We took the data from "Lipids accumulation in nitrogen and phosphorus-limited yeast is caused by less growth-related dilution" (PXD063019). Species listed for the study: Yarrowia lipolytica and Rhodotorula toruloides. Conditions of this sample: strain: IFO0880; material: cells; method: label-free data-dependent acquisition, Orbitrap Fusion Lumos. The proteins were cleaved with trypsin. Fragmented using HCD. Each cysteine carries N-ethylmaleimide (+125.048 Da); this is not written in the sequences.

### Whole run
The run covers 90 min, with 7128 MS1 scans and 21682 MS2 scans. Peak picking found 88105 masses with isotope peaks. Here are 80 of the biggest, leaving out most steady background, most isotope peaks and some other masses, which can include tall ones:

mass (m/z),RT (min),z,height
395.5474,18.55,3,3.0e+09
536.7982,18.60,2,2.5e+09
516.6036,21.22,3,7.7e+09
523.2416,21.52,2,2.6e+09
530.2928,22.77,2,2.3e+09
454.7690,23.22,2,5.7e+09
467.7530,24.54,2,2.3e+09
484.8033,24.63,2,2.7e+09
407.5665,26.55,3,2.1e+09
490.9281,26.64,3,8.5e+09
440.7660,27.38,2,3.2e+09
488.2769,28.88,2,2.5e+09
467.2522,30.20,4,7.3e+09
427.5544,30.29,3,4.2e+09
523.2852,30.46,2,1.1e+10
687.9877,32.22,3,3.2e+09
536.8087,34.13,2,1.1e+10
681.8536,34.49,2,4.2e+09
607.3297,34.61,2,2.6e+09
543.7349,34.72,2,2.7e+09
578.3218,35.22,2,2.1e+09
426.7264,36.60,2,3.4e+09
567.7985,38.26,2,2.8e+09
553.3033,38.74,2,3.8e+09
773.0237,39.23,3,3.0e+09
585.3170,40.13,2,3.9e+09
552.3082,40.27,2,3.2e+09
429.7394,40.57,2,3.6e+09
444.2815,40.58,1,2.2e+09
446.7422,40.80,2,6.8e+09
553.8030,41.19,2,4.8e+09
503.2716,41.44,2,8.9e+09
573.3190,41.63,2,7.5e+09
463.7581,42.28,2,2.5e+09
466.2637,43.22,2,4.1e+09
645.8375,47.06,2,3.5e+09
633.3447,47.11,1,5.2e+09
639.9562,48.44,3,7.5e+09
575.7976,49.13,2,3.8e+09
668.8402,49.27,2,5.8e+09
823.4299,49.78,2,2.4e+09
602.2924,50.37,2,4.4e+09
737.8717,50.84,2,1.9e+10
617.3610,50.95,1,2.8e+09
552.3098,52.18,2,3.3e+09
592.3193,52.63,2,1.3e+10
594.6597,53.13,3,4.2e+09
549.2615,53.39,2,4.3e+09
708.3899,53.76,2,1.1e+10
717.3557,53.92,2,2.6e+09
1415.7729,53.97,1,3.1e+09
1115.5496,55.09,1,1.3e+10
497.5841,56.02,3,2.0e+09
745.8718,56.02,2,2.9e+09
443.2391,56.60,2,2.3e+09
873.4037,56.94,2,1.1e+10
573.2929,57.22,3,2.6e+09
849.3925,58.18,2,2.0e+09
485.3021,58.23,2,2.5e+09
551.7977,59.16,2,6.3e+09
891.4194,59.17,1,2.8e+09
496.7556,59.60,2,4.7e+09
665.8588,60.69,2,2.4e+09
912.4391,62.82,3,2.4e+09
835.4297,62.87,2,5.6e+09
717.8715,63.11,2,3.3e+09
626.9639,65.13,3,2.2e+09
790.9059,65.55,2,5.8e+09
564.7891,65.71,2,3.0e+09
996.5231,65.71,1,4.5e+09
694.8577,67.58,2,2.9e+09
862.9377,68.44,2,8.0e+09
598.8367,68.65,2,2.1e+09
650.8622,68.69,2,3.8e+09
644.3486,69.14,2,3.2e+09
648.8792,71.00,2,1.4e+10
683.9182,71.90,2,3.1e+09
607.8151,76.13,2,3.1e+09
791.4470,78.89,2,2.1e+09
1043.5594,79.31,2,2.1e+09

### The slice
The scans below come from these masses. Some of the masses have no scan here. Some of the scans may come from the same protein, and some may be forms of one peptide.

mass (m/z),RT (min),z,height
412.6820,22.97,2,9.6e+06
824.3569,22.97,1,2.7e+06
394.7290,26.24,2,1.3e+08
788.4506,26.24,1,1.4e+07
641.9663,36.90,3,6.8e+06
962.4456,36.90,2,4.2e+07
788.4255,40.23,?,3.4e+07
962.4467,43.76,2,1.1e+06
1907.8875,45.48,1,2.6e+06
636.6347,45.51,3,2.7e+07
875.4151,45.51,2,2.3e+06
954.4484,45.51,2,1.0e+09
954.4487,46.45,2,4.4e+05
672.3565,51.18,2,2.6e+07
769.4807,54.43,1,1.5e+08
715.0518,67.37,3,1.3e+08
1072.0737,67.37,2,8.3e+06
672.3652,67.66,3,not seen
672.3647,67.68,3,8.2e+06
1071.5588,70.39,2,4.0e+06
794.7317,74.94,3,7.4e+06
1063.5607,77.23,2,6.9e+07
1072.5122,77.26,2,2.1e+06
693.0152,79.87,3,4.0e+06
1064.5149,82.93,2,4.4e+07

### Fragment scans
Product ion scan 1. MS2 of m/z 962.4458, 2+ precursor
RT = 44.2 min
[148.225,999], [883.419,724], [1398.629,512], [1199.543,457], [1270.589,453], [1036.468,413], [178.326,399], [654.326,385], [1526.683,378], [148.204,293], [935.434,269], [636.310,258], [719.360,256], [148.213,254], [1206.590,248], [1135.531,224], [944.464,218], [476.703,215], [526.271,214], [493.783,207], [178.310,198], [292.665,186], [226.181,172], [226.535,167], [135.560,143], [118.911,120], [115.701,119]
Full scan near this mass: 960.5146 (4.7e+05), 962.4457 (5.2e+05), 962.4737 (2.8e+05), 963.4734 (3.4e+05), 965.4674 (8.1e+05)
Candidate: ASPAAGAGAAYTDTPVSNM(+15.99)R, 90%
Identified fragments: 719.360 [y6]; 935.434 [y8]; 1036.468 [y9]; 1199.543 [y10]; 1270.589 [y11]; 1398.629 [y13]; 1526.683 [y15]; 883.419 [y18^2]; 526.271 [b7]; 654.326 [b9]; 1206.590 [y11-CH4SO]; 636.310 [b9-H2O]

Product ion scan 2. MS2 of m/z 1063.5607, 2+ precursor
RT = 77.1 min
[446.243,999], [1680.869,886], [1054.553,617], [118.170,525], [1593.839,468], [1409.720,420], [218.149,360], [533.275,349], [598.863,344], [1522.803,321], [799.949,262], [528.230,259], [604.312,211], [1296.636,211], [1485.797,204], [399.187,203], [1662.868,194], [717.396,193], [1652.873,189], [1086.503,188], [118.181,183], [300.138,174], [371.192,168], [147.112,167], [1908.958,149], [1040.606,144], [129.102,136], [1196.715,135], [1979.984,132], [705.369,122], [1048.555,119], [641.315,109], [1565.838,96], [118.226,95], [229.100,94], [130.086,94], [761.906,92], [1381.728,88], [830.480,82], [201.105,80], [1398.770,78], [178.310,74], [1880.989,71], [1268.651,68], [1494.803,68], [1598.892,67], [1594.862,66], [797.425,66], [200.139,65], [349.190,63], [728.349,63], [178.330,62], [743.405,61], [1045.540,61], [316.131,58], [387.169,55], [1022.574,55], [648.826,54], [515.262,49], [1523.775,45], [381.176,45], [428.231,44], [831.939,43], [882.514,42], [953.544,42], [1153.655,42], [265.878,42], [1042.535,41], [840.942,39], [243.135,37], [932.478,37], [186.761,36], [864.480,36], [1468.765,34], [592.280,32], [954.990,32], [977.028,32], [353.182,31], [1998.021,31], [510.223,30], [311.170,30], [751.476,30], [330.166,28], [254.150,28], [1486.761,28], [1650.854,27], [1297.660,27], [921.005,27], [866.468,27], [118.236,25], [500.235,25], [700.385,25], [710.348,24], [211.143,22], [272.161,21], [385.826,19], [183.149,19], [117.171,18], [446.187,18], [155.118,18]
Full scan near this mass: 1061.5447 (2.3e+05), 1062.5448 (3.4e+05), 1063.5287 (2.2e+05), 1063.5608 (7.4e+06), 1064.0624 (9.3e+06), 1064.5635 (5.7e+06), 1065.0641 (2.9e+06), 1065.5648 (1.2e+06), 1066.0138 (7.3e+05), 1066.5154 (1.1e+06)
Candidate: (-17.03)-QSSLELSSDRPIILASPMAK, 99%
Identified fragments: 147.112 [y1]; 218.149 [y2]; 349.190 [y3]; 446.243 [y4]; 533.275 [y5]; 604.312 [y6]; 717.396 [y7]; 830.480 [y8]; 1040.606 [y10]; 1196.715 [y11]; 598.863 [y11^2]; 1398.770 [y13]; 1485.797 [y14]; 743.405 [y14^2]; 1598.892 [y15]; 799.949 [y15^2]; 864.480 [y16^2]; 921.005 [y17^2]; 399.187 [b4]; 528.230 [b5]; 641.315 [b6]; 728.349 [b7]; 1086.503 [b10]; 592.280 [b11^2]; 1296.636 [b12]; 648.826 [b12^2]; 1409.720 [b13]; 705.369 [b13^2]; 1522.803 [b14]; 761.906 [b14^2]; 1593.839 [b15]; 797.425 [b15^2]; 1680.869 [b16]; 840.942 [b16^2]; 1908.958 [b18]; 954.990 [b18^2]; 1979.984 [b19]; 129.102 [y1-H2O]; 130.086 [y1-NH3]; 200.139 [y2-H2O]; 428.231 [y4-H2O]; 515.262 [y5-H2O]; 1381.728 [y13-NH3]; 1468.765 [y14-NH3]; 1998.021 [y19-NH3]; 381.176 [b4-H2O]; 510.223 [b5-H2O]; 1662.868 [b16-H2O]; 831.939 [b16-H2O^2]; 371.192 [a4]; 500.235 [a5]; 1268.651 [a12]; 1494.803 [a14]; 1652.873 [a16]; 1054.553 [parent-H2O^2]; 183.149 [PI-CO internal]; 201.105 [PM-CO internal]; 211.143 [PI internal]; 229.100 [PM internal]; 243.135 [LE internal]; 254.150 [LAS-H2O internal]; 272.161 [LAS internal]; 300.138 [PMA internal]; 316.131 [SPM internal]; 330.166 [SLE internal]; 387.169 [ASPM internal]

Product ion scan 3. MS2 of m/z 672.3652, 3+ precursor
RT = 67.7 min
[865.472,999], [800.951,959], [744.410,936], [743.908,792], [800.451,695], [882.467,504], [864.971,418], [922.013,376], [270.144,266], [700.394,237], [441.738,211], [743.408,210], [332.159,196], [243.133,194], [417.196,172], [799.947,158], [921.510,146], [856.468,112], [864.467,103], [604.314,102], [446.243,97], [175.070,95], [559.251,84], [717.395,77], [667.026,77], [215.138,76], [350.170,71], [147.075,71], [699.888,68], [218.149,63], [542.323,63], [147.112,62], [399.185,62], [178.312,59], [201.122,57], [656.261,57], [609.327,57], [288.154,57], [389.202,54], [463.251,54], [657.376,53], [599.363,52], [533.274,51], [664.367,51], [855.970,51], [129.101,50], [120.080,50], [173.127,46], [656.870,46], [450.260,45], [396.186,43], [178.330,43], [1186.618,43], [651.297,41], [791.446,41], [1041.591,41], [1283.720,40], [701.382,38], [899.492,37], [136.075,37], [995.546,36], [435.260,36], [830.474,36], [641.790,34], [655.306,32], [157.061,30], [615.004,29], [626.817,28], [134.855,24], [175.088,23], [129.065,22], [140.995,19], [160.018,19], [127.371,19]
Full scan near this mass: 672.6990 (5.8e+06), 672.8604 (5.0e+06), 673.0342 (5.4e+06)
Relative to scan 2, this peptide measures about 111.03 Da lighter. Recurring here: scan 2's y4, y5, y6, y7, y8, y14^2, y15^2 and y16^2. Moved by the same mass: scan 2's b4 to 288.154 (b3 here), b5 to 417.196 (b4 here).
Candidate: SSLELSSDRPIILASPMAK, 99%
Identified fragments: 147.112 [y1]; 218.149 [y2]; 446.243 [y4]; 533.274 [y5]; 604.314 [y6]; 717.395 [y7]; 830.474 [y8]; 699.888 [y13^2]; 743.408 [y14^2]; 799.947 [y15^2]; 864.467 [y16^2]; 175.070 [b2]; 288.154 [b3]; 417.196 [b4]; 129.101 [y1-H2O]; 201.122 [y2-NH3]; 332.159 [y3-NH3]; 157.061 [b2-H2O]; 270.144 [b3-H2O]; 399.185 [b4-H2O]; 147.075 [a2]; 389.202 [a4]

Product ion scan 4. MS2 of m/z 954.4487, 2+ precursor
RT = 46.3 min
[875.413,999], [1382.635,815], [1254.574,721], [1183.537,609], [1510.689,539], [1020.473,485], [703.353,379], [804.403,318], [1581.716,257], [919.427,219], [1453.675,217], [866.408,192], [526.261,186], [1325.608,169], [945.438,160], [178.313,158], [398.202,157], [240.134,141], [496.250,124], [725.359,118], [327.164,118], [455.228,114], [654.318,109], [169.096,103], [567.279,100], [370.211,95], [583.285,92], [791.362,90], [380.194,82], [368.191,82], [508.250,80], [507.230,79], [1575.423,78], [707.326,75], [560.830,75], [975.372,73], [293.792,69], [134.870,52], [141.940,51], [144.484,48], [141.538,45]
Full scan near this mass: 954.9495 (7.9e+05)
Compared with scan 1, this peptide measures about 15.99 Da lighter. Recurring here: that scan's b7 and b9. Shifted by that mass: that scan's y6 to 703.353, y8 to 919.427, y9 to 1020.473, y10 to 1183.537, y11 to 1254.574.
Candidate: ASPAAGAGAAYTDTPVSNMR, 99%
Identified fragments: 507.230 [y4]; 703.353 [y6]; 804.403 [y7]; 919.427 [y8]; 1020.473 [y9]; 1183.537 [y10]; 1254.574 [y11]; 1325.608 [y12]; 1382.635 [y13]; 1453.675 [y14]; 1510.689 [y15]; 1581.716 [y16]; 791.362 [y16^2]; 875.413 [y18^2]; 327.164 [b4]; 398.202 [b5]; 455.228 [b6]; 526.261 [b7]; 583.285 [b8]; 654.318 [b9]; 725.359 [b10]; 866.408 [y18-H2O^2]; 380.194 [b5-H2O]; 508.250 [b7-H2O]; 945.438 [parent-H2O^2]; 169.096 [PA internal]; 240.134 [PAA internal]; 368.191 [PAAGA internal]

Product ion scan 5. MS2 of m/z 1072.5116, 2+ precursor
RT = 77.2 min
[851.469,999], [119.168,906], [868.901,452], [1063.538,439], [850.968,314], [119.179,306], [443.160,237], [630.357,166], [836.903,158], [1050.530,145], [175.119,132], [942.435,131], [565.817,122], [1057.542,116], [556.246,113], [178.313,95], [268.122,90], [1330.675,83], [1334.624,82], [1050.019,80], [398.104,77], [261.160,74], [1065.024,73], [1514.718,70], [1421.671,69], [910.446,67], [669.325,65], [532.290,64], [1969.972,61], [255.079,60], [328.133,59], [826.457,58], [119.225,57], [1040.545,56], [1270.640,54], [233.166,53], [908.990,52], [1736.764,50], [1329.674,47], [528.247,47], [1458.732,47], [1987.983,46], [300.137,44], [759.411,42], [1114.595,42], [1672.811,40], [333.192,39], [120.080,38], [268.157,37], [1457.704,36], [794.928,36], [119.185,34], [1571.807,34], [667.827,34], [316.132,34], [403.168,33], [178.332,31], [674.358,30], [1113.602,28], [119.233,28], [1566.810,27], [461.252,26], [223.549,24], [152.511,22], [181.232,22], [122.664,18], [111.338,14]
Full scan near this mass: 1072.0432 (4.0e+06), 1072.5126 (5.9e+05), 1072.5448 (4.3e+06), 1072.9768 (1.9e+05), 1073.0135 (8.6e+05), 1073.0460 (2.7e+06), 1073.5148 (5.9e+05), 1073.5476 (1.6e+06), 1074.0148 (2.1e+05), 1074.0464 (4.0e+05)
Candidate: FLFPAM(+15.99)SPTM(+15.99)TEGGIAQWK, 90%
Identified fragments: 333.192 [y2]; 461.252 [y3]; 532.290 [y4]; 759.411 [y7]; 1334.624 [y12]; 667.827 [y12^2]; 1421.671 [y13]; 1736.764 [y16]; 868.901 [y16^2]; 942.435 [y17^2]; 261.160 [b2]; 1270.640 [y12-CH4SO]; 836.903 [y16-CH4SO^2]; 233.166 [a2]; 120.080 [immonium F]

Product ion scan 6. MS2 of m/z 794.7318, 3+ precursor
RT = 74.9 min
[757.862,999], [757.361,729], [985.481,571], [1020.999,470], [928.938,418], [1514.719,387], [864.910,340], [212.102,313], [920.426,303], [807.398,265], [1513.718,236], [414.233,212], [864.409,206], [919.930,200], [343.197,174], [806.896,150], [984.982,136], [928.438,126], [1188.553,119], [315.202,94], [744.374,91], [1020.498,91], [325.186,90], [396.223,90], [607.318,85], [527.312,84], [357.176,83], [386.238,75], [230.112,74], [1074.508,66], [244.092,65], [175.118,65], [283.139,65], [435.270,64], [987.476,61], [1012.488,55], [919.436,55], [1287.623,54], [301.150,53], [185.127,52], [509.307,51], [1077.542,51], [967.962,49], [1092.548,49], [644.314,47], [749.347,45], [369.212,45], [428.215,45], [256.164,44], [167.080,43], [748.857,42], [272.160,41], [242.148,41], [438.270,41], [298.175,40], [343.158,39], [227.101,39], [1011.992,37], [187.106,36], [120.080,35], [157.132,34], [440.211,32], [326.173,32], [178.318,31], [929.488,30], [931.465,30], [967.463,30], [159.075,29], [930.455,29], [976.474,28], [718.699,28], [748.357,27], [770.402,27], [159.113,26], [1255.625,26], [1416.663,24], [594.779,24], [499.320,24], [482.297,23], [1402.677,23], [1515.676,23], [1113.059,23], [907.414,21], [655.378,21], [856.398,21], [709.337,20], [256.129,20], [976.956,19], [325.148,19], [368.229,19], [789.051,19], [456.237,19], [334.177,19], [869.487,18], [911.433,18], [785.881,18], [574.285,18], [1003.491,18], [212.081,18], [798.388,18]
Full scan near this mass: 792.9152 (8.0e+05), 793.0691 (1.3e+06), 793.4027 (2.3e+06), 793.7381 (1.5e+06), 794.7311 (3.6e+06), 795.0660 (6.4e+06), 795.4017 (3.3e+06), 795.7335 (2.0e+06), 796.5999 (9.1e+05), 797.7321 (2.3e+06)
Candidate: ASALALQDVPEVNSGWHGDFIR, 99%
Identified fragments: 175.118 [y1]; 435.270 [y3]; 607.318 [y5]; 744.374 [y6]; 930.455 [y7]; 987.476 [y8]; 1074.508 [y9]; 1188.553 [y10]; 594.779 [y10^2]; 1287.623 [y11]; 644.314 [y11^2]; 1416.663 [y12]; 1513.718 [y13]; 757.361 [y13^2]; 806.896 [y14^2]; 864.409 [y15^2]; 928.438 [y16^2]; 984.982 [y17^2]; 1020.498 [y18^2]; 159.075 [b2]; 230.112 [b3]; 343.197 [b4]; 414.233 [b5]; 527.312 [b6]; 655.378 [b7]; 770.402 [b8]; 748.357 [y13-H2O^2]; 798.388 [y14-NH3^2]; 919.436 [y16-H2O^2]; 919.930 [y16-NH3^2]; 976.474 [y17-NH3^2]; 1011.992 [y18-NH3^2]; 212.102 [b3-H2O]; 325.186 [b4-H2O]; 396.223 [b5-H2O]; 509.307 [b6-H2O]; 315.202 [a4]; 386.238 [a5]; 499.320 [a6]; 789.051 [parent-NH3^3]; 157.132 [AL-CO internal]; 185.127 [AL internal]; 227.101 [PE internal]; 242.148 [LQ internal]; 244.092 [QD internal]; 256.164 [ALA internal]; 272.160 [SAL internal]; 283.139 [VNS-H2O internal]; 301.150 [VNS internal]; 326.173 [VPE internal]; 343.158 [QDV internal]; 357.176 [LQD internal]; 428.215 [ALQD internal]; 440.211 [QDVP internal]; 120.080 [immonium F]; 748.857 [y13-H2O^2 13C]; 757.862 [y13^2 13C]; 807.398 [y14^2 13C]; 864.910 [y15^2 13C]; 920.426 [y16-NH3^2 13C]; 931.465 [y7 13C]; 1012.488 [y18-NH3^2 13C]; 1514.719 [y13 13C]

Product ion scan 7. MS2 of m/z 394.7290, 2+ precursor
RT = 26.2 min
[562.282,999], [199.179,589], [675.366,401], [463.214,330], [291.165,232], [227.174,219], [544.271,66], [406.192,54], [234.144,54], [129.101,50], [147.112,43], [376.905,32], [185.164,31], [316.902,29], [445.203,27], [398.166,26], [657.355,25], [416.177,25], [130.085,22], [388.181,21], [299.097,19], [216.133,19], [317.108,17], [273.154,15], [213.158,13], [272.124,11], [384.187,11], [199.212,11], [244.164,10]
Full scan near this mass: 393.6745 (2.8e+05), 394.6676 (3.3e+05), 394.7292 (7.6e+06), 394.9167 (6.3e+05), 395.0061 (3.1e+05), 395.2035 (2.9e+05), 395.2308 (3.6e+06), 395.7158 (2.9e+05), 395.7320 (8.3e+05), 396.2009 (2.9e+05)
Candidate: ILVGDGSK, 99%
Identified fragments: 147.112 [y1]; 234.144 [y2]; 291.165 [y3]; 406.192 [y4]; 463.214 [y5]; 562.282 [y6]; 675.366 [y7]; 227.174 [b2]; 129.101 [y1-H2O]; 130.085 [y1-NH3]; 216.133 [y2-H2O]; 273.154 [y3-H2O]; 388.181 [y4-H2O]; 445.203 [y5-H2O]; 544.271 [y6-H2O]; 657.355 [y7-H2O]; 199.179 [a2]; 185.164 [LV-CO internal]; 213.158 [LV internal]; 272.124 [VGD internal]; 317.108 [GDGS internal]

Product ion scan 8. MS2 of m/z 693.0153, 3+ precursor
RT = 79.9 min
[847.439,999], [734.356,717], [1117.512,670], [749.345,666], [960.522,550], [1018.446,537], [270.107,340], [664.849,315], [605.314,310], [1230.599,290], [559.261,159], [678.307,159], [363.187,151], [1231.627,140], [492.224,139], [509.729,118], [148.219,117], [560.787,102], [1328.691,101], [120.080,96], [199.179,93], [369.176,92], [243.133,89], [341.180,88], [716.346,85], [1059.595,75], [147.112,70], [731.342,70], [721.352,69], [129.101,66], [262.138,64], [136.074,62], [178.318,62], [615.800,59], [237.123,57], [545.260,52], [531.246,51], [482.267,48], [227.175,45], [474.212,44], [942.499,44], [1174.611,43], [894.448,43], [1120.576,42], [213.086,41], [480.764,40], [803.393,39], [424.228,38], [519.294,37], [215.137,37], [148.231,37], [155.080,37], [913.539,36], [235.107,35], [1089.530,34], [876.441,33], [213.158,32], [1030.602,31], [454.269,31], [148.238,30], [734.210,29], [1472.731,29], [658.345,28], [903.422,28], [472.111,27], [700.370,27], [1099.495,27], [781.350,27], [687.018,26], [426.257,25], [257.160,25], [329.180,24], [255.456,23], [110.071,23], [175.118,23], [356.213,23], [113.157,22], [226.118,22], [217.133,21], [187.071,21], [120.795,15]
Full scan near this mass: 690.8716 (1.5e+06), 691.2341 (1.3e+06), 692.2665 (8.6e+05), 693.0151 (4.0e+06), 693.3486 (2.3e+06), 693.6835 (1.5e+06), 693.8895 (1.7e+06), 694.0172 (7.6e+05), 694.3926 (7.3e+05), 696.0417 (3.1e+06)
Candidate: KEGESFAPGDVLLEIETDK, 99%
Identified fragments: 147.112 [y1]; 262.138 [y2]; 363.187 [y3]; 492.224 [y4]; 605.314 [y5]; 734.356 [y6]; 847.439 [y7]; 424.228 [y7^2]; 960.522 [y8]; 480.764 [y8^2]; 1059.595 [y9]; 1174.611 [y10]; 1231.627 [y11]; 1328.691 [y12]; 664.849 [y12^2]; 700.370 [y13^2]; 531.246 [b5]; 678.307 [b6]; 749.345 [b7]; 903.422 [b9]; 1018.446 [b10]; 509.729 [b10^2]; 1117.512 [b11]; 559.261 [b11^2]; 1230.599 [b12]; 615.800 [b12^2]; 1472.731 [b14]; 129.101 [y1-H2O]; 474.212 [y4-H2O]; 716.346 [y6-H2O]; 942.499 [y8-H2O]; 731.342 [b7-H2O]; 1099.495 [b11-H2O]; 721.352 [a7]; 687.018 [parent-H2O^3]; 155.080 [PG internal]; 187.071 [EG internal]; 199.179 [LL-CO internal]; 213.158 [VL internal]; 215.137 [LE-CO internal]; 226.118 [APG internal]; 227.175 [LL internal]; 235.107 [SF internal]; 243.133 [LE internal]; 270.107 [PGD internal]; 369.176 [PGDV internal]; 120.080 [immonium F]

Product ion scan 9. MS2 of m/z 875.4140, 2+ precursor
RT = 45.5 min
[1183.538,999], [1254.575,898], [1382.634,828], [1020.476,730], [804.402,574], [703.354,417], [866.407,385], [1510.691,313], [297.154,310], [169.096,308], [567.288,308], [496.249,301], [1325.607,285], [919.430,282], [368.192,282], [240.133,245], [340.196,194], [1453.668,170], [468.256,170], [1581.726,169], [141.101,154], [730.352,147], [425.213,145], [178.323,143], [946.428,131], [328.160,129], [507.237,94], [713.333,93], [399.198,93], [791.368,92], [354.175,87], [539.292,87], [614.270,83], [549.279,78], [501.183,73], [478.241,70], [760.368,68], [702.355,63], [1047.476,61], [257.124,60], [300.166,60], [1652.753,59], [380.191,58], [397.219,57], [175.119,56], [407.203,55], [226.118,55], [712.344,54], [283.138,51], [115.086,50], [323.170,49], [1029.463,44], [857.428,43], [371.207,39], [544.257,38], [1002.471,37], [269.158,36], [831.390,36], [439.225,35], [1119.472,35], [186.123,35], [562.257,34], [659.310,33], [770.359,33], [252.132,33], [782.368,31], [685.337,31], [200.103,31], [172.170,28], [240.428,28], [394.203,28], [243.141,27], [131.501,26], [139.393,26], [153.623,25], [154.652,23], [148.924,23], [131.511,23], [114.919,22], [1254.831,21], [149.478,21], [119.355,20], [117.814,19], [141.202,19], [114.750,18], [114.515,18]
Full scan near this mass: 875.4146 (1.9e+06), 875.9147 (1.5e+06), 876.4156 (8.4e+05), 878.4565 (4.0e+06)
Compared with scan 4, this peptide measures about 158.07 Da lighter. The peaks in common include that scan's y10, y11, y12, y13, y14, y15, y16 and y16^2. Shifted by that mass: that scan's b4 to 169.096 (b2 here), b5 to 240.133 (b3 here), b6 to 297.154 (b4 here), b7 to 368.192 (b5 here), b8 to 425.213 (b6 here).
Candidate: PAAGAGAAYTDTPVSNMR, 99%
Identified fragments: 175.119 [y1]; 507.237 [y4]; 703.354 [y6]; 804.402 [y7]; 919.430 [y8]; 1020.476 [y9]; 1183.538 [y10]; 1254.575 [y11]; 1325.607 [y12]; 1382.634 [y13]; 1453.668 [y14]; 1510.691 [y15]; 1581.726 [y16]; 791.368 [y16^2]; 1652.753 [y17]; 169.096 [b2]; 240.133 [b3]; 297.154 [b4]; 368.192 [b5]; 425.213 [b6]; 496.249 [b7]; 567.288 [b8]; 730.352 [b9]; 831.390 [b10]; 946.428 [b11]; 1047.476 [b12]; 685.337 [y6-H2O]; 1002.471 [y9-H2O]; 782.368 [y16-H2O^2]; 407.203 [b6-H2O]; 478.241 [b7-H2O]; 549.279 [b8-H2O]; 712.344 [b9-H2O]; 1029.463 [b12-H2O]; 141.101 [a2]; 269.158 [a4]; 340.196 [a5]; 397.219 [a6]; 468.256 [a7]; 539.292 [a8]; 702.355 [a9]; 866.407 [parent-H2O^2]; 200.103 [AAG internal]; 257.124 [AGAG internal]

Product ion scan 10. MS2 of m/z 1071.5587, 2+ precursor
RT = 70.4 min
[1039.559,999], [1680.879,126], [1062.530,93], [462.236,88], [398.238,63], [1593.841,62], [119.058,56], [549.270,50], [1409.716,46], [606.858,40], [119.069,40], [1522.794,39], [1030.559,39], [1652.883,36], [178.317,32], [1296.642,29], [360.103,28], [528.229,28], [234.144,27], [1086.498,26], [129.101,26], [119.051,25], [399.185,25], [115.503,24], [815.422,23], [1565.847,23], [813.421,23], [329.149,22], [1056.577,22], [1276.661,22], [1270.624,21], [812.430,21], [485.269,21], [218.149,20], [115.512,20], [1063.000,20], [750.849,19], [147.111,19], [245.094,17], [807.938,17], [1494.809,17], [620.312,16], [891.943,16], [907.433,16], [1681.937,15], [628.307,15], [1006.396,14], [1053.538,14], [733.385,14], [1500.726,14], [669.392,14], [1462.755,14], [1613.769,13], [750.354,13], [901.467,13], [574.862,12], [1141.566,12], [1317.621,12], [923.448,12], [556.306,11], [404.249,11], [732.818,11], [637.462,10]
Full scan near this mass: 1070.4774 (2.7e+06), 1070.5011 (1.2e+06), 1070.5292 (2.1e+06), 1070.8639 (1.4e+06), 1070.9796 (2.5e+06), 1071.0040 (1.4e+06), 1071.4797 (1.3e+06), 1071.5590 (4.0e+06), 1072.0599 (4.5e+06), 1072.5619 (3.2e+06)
Relative to scan 2, this peptide measures about 16.00 Da heavier. Recurring here: scan 2's b10, b12, b13, b14, b15, b16, y1 and y2. Shifted by that mass, divided by the ion's charge: scan 2's y4 to 462.236, y5 to 549.270, y6 to 620.312, y7 to 733.385, y11^2 to 606.858.
Candidate: (-17.03)-QSSLELSSDRPIILASPM(+15.99)AK, 99%
Identified fragments: 147.111 [y1]; 218.149 [y2]; 462.236 [y4]; 549.270 [y5]; 620.312 [y6]; 733.385 [y7]; 606.858 [y11^2]; 807.938 [y15^2]; 399.185 [b4]; 528.229 [b5]; 1086.498 [b10]; 1296.642 [b12]; 1409.716 [b13]; 1522.794 [b14]; 1593.841 [b15]; 1680.879 [b16]; 129.101 [y1-H2O]; 398.238 [y4-CH4SO]; 485.269 [y5-CH4SO]; 556.306 [y6-CH4SO]; 669.392 [y7-CH4SO]; 574.862 [y11-CH4SO^2]; 1494.809 [a14]; 1565.847 [a15]; 1652.883 [a16]; 1039.559 [parent-CH4SO^2]

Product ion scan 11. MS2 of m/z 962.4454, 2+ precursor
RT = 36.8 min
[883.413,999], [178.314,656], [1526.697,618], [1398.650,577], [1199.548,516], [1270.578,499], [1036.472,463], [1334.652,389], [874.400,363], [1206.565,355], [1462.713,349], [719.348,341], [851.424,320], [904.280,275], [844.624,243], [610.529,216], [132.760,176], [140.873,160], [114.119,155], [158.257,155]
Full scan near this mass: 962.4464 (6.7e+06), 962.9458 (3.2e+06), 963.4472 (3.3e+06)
Same precursor as scan 1, but 7 min earlier. Shared peaks include scan 1's y6, y9, y10, y11, y13, y15 and y18^2.
Candidate: ASPAAGAGAAYTDTPVSNM(+15.99)R, 90%
Identified fragments: 719.348 [y6]; 1036.472 [y9]; 1199.548 [y10]; 1270.578 [y11]; 1398.650 [y13]; 1526.697 [y15]; 883.413 [y18^2]; 874.400 [y18-H2O^2]

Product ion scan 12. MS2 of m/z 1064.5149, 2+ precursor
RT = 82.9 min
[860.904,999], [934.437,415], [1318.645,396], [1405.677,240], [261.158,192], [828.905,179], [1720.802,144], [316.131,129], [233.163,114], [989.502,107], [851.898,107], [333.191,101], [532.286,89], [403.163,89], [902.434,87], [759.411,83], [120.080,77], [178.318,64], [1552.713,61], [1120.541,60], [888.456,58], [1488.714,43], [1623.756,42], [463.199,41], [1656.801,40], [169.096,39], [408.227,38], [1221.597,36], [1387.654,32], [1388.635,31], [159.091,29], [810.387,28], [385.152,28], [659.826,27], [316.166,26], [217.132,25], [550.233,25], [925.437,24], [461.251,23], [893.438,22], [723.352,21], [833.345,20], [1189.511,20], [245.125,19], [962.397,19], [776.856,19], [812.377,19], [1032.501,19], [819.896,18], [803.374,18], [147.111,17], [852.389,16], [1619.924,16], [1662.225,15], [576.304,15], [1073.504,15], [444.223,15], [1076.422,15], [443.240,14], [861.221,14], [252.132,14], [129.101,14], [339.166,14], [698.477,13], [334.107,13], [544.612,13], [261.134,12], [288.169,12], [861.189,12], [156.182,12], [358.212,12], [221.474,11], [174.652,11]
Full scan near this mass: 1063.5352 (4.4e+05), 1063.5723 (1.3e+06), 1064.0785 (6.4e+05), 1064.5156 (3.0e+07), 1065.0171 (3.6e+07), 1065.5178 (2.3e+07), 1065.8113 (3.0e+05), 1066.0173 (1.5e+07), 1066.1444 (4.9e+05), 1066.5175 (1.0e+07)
Compared with scan 5, the neutral mass is about 15.99 Da lighter. The peaks in common include scan 5's b2, y2, y3, y4 and y7. Shifted by that mass, divided by the ion's charge: scan 5's y12 to 1318.645, y12^2 to 659.826, y13 to 1405.677, y16 to 1720.802, y16^2 to 860.904.
Candidate: FLFPAM(+15.99)SPTMTEGGIAQWK, 99%
Identified fragments: 147.111 [y1]; 333.191 [y2]; 461.251 [y3]; 532.286 [y4]; 759.411 [y7]; 888.456 [y8]; 989.502 [y9]; 1120.541 [y10]; 1221.597 [y11]; 1318.645 [y12]; 659.826 [y12^2]; 1405.677 [y13]; 1552.713 [y14]; 776.856 [y14^2]; 1623.756 [y15]; 812.377 [y15^2]; 1720.802 [y16]; 860.904 [y16^2]; 934.437 [y17^2]; 261.158 [b2]; 408.227 [b3]; 723.352 [b6]; 810.387 [b7]; 129.101 [y1-H2O]; 316.166 [y2-NH3]; 443.240 [y3-H2O]; 444.223 [y3-NH3]; 1387.654 [y13-H2O]; 1388.635 [y13-NH3]; 1488.714 [y14-CH4SO]; 803.374 [y15-H2O^2]; 1656.801 [y16-CH4SO]; 828.905 [y16-CH4SO^2]; 851.898 [y16-H2O^2]; 852.389 [y16-NH3^2]; 902.434 [y17-CH4SO^2]; 925.437 [y17-H2O^2]; 233.163 [a2]; 169.096 [PA internal]; 316.131 [PAM(+15.99) internal]; 358.212 [LFP internal]; 403.163 [PAM(+15.99)S internal]; 463.199 [FPAM(+15.99) internal]; 120.080 [immonium F]; 159.091 [immonium W]

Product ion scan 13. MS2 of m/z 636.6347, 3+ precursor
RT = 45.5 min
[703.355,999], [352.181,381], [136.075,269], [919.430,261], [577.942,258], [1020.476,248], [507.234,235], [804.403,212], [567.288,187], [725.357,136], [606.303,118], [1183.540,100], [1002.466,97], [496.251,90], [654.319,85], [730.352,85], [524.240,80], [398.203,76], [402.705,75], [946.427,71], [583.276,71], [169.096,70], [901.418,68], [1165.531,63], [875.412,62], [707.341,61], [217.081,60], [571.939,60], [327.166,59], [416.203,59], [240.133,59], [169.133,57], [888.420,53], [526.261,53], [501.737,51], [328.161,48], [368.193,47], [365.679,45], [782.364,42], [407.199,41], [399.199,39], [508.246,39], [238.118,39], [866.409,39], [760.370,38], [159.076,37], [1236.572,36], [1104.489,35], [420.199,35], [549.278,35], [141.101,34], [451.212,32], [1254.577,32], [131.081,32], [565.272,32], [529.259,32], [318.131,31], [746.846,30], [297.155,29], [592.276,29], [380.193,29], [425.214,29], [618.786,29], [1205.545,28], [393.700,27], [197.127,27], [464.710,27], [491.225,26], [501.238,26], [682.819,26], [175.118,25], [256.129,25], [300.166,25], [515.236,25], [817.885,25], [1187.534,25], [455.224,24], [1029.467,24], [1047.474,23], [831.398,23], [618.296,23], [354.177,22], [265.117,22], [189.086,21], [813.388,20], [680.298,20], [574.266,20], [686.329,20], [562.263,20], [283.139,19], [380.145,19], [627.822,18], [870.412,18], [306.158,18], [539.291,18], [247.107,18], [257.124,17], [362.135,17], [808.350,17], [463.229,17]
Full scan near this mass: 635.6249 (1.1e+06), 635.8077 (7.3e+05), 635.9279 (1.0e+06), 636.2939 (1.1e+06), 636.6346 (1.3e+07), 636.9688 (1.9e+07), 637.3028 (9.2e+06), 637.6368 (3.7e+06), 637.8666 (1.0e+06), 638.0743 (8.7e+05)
Same neutral mass as scan 4, at another charge. Shared peaks include that scan's y4, y6, y7, y8, y9, y10, y11 and y18^2.
Candidate: ASPAAGAGAAYTDTPVSNMR, 99%
Identified fragments: 175.118 [y1]; 306.158 [y2]; 420.199 [y3]; 507.234 [y4]; 606.303 [y5]; 703.355 [y6]; 352.181 [y6^2]; 804.403 [y7]; 402.705 [y7^2]; 919.430 [y8]; 1020.476 [y9]; 1183.540 [y10]; 592.276 [y10^2]; 1254.577 [y11]; 875.412 [y18^2]; 159.076 [b2]; 256.129 [b3]; 327.166 [b4]; 398.203 [b5]; 455.224 [b6]; 526.261 [b7]; 654.319 [b9]; 725.357 [b10]; 888.420 [b11]; 1104.489 [b13]; 1205.545 [b14]; 686.329 [y6-NH3]; 393.700 [y7-H2O^2]; 901.418 [y8-H2O]; 451.212 [y8-H2O^2]; 1002.466 [y9-H2O]; 501.737 [y9-H2O^2]; 1165.531 [y10-H2O]; 1236.572 [y11-H2O]; 618.786 [y11-H2O^2]; 682.819 [y13-H2O^2]; 746.846 [y15-H2O^2]; 782.364 [y16-H2O^2]; 817.885 [y17-H2O^2]; 866.409 [y18-H2O^2]; 238.118 [b3-H2O]; 380.193 [b5-H2O]; 508.246 [b7-H2O]; 565.272 [b8-H2O]; 707.341 [b10-H2O]; 870.412 [b11-H2O]; 1187.534 [b14-H2O]; 131.081 [a2]; 141.101 [PA-CO internal]; 169.096 [PA internal]; 169.133 [PV-CO internal]; 189.086 [TD-CO internal]; 197.127 [PV internal]; 217.081 [TD internal]; 240.133 [PAA internal]; 247.107 [YT-H2O internal]; 257.124 [AGAG internal]; 265.117 [YT internal]; 297.155 [PAAG internal]; 318.131 [TDT internal]; 362.135 [YTD-H2O internal]; 368.193 [PAAGA internal]; 380.145 [YTD internal]; 425.214 [PAAGAG internal]; 136.075 [immonium Y]

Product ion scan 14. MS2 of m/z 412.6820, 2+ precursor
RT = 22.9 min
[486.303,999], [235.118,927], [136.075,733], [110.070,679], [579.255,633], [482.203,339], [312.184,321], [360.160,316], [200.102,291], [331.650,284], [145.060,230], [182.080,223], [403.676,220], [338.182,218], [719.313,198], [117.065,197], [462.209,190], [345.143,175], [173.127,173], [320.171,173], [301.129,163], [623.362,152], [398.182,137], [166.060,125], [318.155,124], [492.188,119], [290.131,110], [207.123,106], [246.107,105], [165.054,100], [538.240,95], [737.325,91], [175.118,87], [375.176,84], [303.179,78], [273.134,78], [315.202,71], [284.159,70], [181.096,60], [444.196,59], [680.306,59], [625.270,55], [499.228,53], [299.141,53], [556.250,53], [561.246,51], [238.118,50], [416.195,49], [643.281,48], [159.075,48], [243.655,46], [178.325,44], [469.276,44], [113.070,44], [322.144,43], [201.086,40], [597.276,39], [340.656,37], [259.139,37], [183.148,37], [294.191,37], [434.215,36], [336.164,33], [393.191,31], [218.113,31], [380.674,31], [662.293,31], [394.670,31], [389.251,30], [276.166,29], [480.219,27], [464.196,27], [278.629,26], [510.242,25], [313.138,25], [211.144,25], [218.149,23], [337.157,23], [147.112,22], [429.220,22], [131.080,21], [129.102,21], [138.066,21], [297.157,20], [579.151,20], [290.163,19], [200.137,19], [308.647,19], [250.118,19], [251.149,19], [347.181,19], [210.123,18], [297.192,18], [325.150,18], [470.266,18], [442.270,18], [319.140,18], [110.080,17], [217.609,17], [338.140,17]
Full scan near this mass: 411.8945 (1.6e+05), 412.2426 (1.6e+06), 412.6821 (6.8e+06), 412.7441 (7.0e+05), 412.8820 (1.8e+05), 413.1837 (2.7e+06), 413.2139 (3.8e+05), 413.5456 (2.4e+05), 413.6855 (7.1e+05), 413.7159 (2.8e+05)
Candidate: SGTPHYY, 99%
Identified fragments: 182.080 [y1]; 345.143 [y2]; 482.203 [y3]; 579.255 [y4]; 290.131 [y4^2]; 680.306 [y5]; 340.656 [y5^2]; 737.325 [y6]; 145.060 [b2]; 246.107 [b3]; 480.219 [b5]; 643.281 [b6]; 322.144 [b6^2]; 561.246 [y4-H2O]; 662.293 [y5-H2O]; 331.650 [y5-H2O^2]; 719.313 [y6-H2O]; 360.160 [y6-H2O^2]; 325.150 [b4-H2O]; 462.209 [b5-H2O]; 625.270 [b6-H2O]; 313.138 [b6-H2O^2]; 117.065 [a2]; 218.113 [a3]; 403.676 [parent-H2O^2]; 131.080 [GT-CO internal]; 159.075 [GT internal]; 207.123 [PH-CO internal]; 235.118 [PH internal]; 273.134 [HY-CO internal]; 301.129 [HY internal]; 318.155 [TPH-H2O internal]; 336.164 [TPH internal]; 398.182 [PHY internal]; 499.228 [TPHY internal]; 110.070 [immonium H]; 136.075 [immonium Y]

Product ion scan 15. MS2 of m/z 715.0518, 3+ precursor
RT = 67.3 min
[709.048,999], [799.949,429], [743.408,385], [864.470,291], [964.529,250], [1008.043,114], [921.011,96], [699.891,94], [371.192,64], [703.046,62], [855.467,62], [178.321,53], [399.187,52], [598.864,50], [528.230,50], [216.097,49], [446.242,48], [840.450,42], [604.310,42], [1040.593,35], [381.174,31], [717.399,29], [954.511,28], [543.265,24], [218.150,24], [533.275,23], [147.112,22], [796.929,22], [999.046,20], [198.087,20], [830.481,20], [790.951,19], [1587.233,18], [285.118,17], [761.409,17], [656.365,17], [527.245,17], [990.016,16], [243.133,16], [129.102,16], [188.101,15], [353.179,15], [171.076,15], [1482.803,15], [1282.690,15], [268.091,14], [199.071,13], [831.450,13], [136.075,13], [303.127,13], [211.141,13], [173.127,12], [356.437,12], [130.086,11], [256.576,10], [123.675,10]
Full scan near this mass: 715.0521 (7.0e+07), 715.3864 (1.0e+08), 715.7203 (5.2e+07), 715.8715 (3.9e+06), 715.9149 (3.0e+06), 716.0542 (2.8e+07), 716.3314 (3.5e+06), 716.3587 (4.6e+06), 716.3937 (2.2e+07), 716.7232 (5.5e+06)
Against scan 2, this peptide measures about 17.03 Da heavier. Recurring here: scan 2's y6, y7, y8, y11^2, y14^2, y15^2, y16^2 and y17^2.
Candidate: QSSLELSSDRPIILASPMAK, 99%
Identified fragments: 147.112 [y1]; 218.150 [y2]; 446.242 [y4]; 533.275 [y5]; 604.310 [y6]; 717.399 [y7]; 830.481 [y8]; 598.864 [y11^2]; 699.891 [y13^2]; 743.408 [y14^2]; 799.949 [y15^2]; 864.470 [y16^2]; 921.011 [y17^2]; 964.529 [y18^2]; 1008.043 [y19^2]; 216.097 [b2]; 303.127 [b3]; 129.102 [y1-H2O]; 130.086 [y1-NH3]; 790.951 [y15-H2O^2]; 855.467 [y16-H2O^2]; 999.046 [y19-H2O^2]; 198.087 [b2-H2O]; 199.071 [b2-NH3]; 285.118 [b3-H2O]; 399.187 [b4-NH3]; 527.245 [b5-H2O]; 528.230 [b5-NH3]; 543.265 [b10-H2O^2]; 761.409 [b14-H2O^2]; 796.929 [b15-H2O^2]; 840.450 [b16-H2O^2]; 990.016 [b19-H2O^2]; 188.101 [a2]; 709.048 [parent-H2O^3]; 243.133 [LE internal]

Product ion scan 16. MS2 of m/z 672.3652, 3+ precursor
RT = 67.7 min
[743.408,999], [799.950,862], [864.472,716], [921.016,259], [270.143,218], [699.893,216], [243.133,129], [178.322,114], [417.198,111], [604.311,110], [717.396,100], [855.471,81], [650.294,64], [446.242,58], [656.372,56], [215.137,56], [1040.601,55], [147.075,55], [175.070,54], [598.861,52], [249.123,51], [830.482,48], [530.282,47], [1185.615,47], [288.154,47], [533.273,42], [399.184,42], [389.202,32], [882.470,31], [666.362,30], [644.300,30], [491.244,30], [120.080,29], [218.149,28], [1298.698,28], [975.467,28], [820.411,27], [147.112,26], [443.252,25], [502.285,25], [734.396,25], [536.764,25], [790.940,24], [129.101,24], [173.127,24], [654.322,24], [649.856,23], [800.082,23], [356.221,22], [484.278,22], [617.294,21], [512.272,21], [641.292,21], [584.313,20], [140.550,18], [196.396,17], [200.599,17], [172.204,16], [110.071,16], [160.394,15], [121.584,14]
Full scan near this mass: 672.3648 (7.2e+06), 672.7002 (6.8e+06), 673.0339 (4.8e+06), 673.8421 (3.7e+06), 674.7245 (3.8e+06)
The same precursor as scan 3 and at about the same time. Recurring here: that scan's y5, y6, y7, y8, y13^2, y14^2, y15^2 and y16^2.
Candidate: SSLELSSDRPIILASPMAK, 99%
Identified fragments: 147.112 [y1]; 218.149 [y2]; 446.242 [y4]; 533.273 [y5]; 604.311 [y6]; 717.396 [y7]; 830.482 [y8]; 1040.601 [y10]; 598.861 [y11^2]; 656.372 [y12^2]; 699.893 [y13^2]; 743.408 [y14^2]; 799.950 [y15^2]; 864.472 [y16^2]; 921.016 [y17^2]; 175.070 [b2]; 288.154 [b3]; 417.198 [b4]; 530.282 [b5]; 975.467 [b9]; 536.764 [b10^2]; 1185.615 [b11]; 1298.698 [b12]; 649.856 [b12^2]; 129.101 [y1-H2O]; 734.396 [y14-H2O^2]; 790.940 [y15-H2O^2]; 855.471 [y16-H2O^2]; 270.143 [b3-H2O]; 399.184 [b4-H2O]; 512.272 [b5-H2O]; 584.313 [b11-H2O^2]; 147.075 [a2]; 389.202 [a4]; 502.285 [a5]; 666.362 [parent-H2O^3]; 215.137 [LE-CO internal]; 243.133 [LE internal]; 356.221 [LEL internal]; 443.252 [SLEL internal]

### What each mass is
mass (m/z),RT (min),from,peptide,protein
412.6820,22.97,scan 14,SGTPHYY,Acetyltransferase component of pyruvate dehydrogenase complex (A0A061B0V2)
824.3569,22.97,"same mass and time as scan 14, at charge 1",SGTPHYY,Acetyltransferase component of pyruvate dehydrogenase complex (A0A061B0V2)
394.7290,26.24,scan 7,ILVGDGSK,Acetyltransferase component of pyruvate dehydrogenase complex (A0A061B0V2)
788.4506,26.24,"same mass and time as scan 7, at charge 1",ILVGDGSK,Acetyltransferase component of pyruvate dehydrogenase complex (A0A061B0V2)
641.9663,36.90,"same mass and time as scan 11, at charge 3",ASPAAGAGAAYTDTPVSNM(+15.99)R,Acetyltransferase component of pyruvate dehydrogenase complex (A0A061B0V2)
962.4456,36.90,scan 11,ASPAAGAGAAYTDTPVSNM(+15.99)R,Acetyltransferase component of pyruvate dehydrogenase complex (A0A061B0V2)
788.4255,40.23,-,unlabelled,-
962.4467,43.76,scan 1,ASPAAGAGAAYTDTPVSNM(+15.99)R,Acetyltransferase component of pyruvate dehydrogenase complex (A0A061B0V2)
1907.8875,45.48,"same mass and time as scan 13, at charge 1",ASPAAGAGAAYTDTPVSNMR,Acetyltransferase component of pyruvate dehydrogenase complex (A0A061B0V2)
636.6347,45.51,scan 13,ASPAAGAGAAYTDTPVSNMR,Acetyltransferase component of pyruvate dehydrogenase complex (A0A061B0V2)
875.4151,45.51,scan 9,PAAGAGAAYTDTPVSNMR,Acetyltransferase component of pyruvate dehydrogenase complex (A0A061B0V2)
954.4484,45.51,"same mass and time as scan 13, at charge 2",ASPAAGAGAAYTDTPVSNMR,Acetyltransferase component of pyruvate dehydrogenase complex (A0A061B0V2)
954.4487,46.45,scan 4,ASPAAGAGAAYTDTPVSNMR,Acetyltransferase component of pyruvate dehydrogenase complex (A0A061B0V2)
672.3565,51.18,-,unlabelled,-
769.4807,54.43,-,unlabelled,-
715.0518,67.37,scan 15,QSSLELSSDRPIILASPMAK,Acetyltransferase component of pyruvate dehydrogenase complex (A0A061B0V2)
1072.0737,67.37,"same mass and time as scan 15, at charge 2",QSSLELSSDRPIILASPMAK,Acetyltransferase component of pyruvate dehydrogenase complex (A0A061B0V2)
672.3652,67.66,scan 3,SSLELSSDRPIILASPMAK,Acetyltransferase component of pyruvate dehydrogenase complex (A0A061B0V2)
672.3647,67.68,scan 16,SSLELSSDRPIILASPMAK,Acetyltransferase component of pyruvate dehydrogenase complex (A0A061B0V2)
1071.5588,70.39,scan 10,(-17.03)-QSSLELSSDRPIILASPM(+15.99)AK,Acetyltransferase component of pyruvate dehydrogenase complex (A0A061B0V2)
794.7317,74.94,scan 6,ASALALQDVPEVNSGWHGDFIR,Acetyltransferase component of pyruvate dehydrogenase complex (A0A061B0V2)
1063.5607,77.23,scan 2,(-17.03)-QSSLELSSDRPIILASPMAK,Acetyltransferase component of pyruvate dehydrogenase complex (A0A061B0V2)
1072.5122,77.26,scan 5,FLFPAM(+15.99)SPTM(+15.99)TEGGIAQWK,Acetyltransferase component of pyruvate dehydrogenase complex (A0A061B0V2)
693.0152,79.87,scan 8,KEGESFAPGDVLLEIETDK,Acetyltransferase component of pyruvate dehydrogenase complex (A0A061B0V2)
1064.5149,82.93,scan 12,FLFPAM(+15.99)SPTMTEGGIAQWK,Acetyltransferase component of pyruvate dehydrogenase complex (A0A061B0V2)

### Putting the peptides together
- Scans 1, 2, 3, 4, 5, 6, 7, 8, 9, 10, 11, 12, 13, 14, 15 and 16: 9 peptides of Acetyltransferase component of pyruvate dehydrogenase complex (RHTO0S_08e01816g, A0A061B0V2). These scans cover residues 127-145, 147-165, 181-188, 260-279, 327-346, 358-364 and 413-434 of its 578 residues.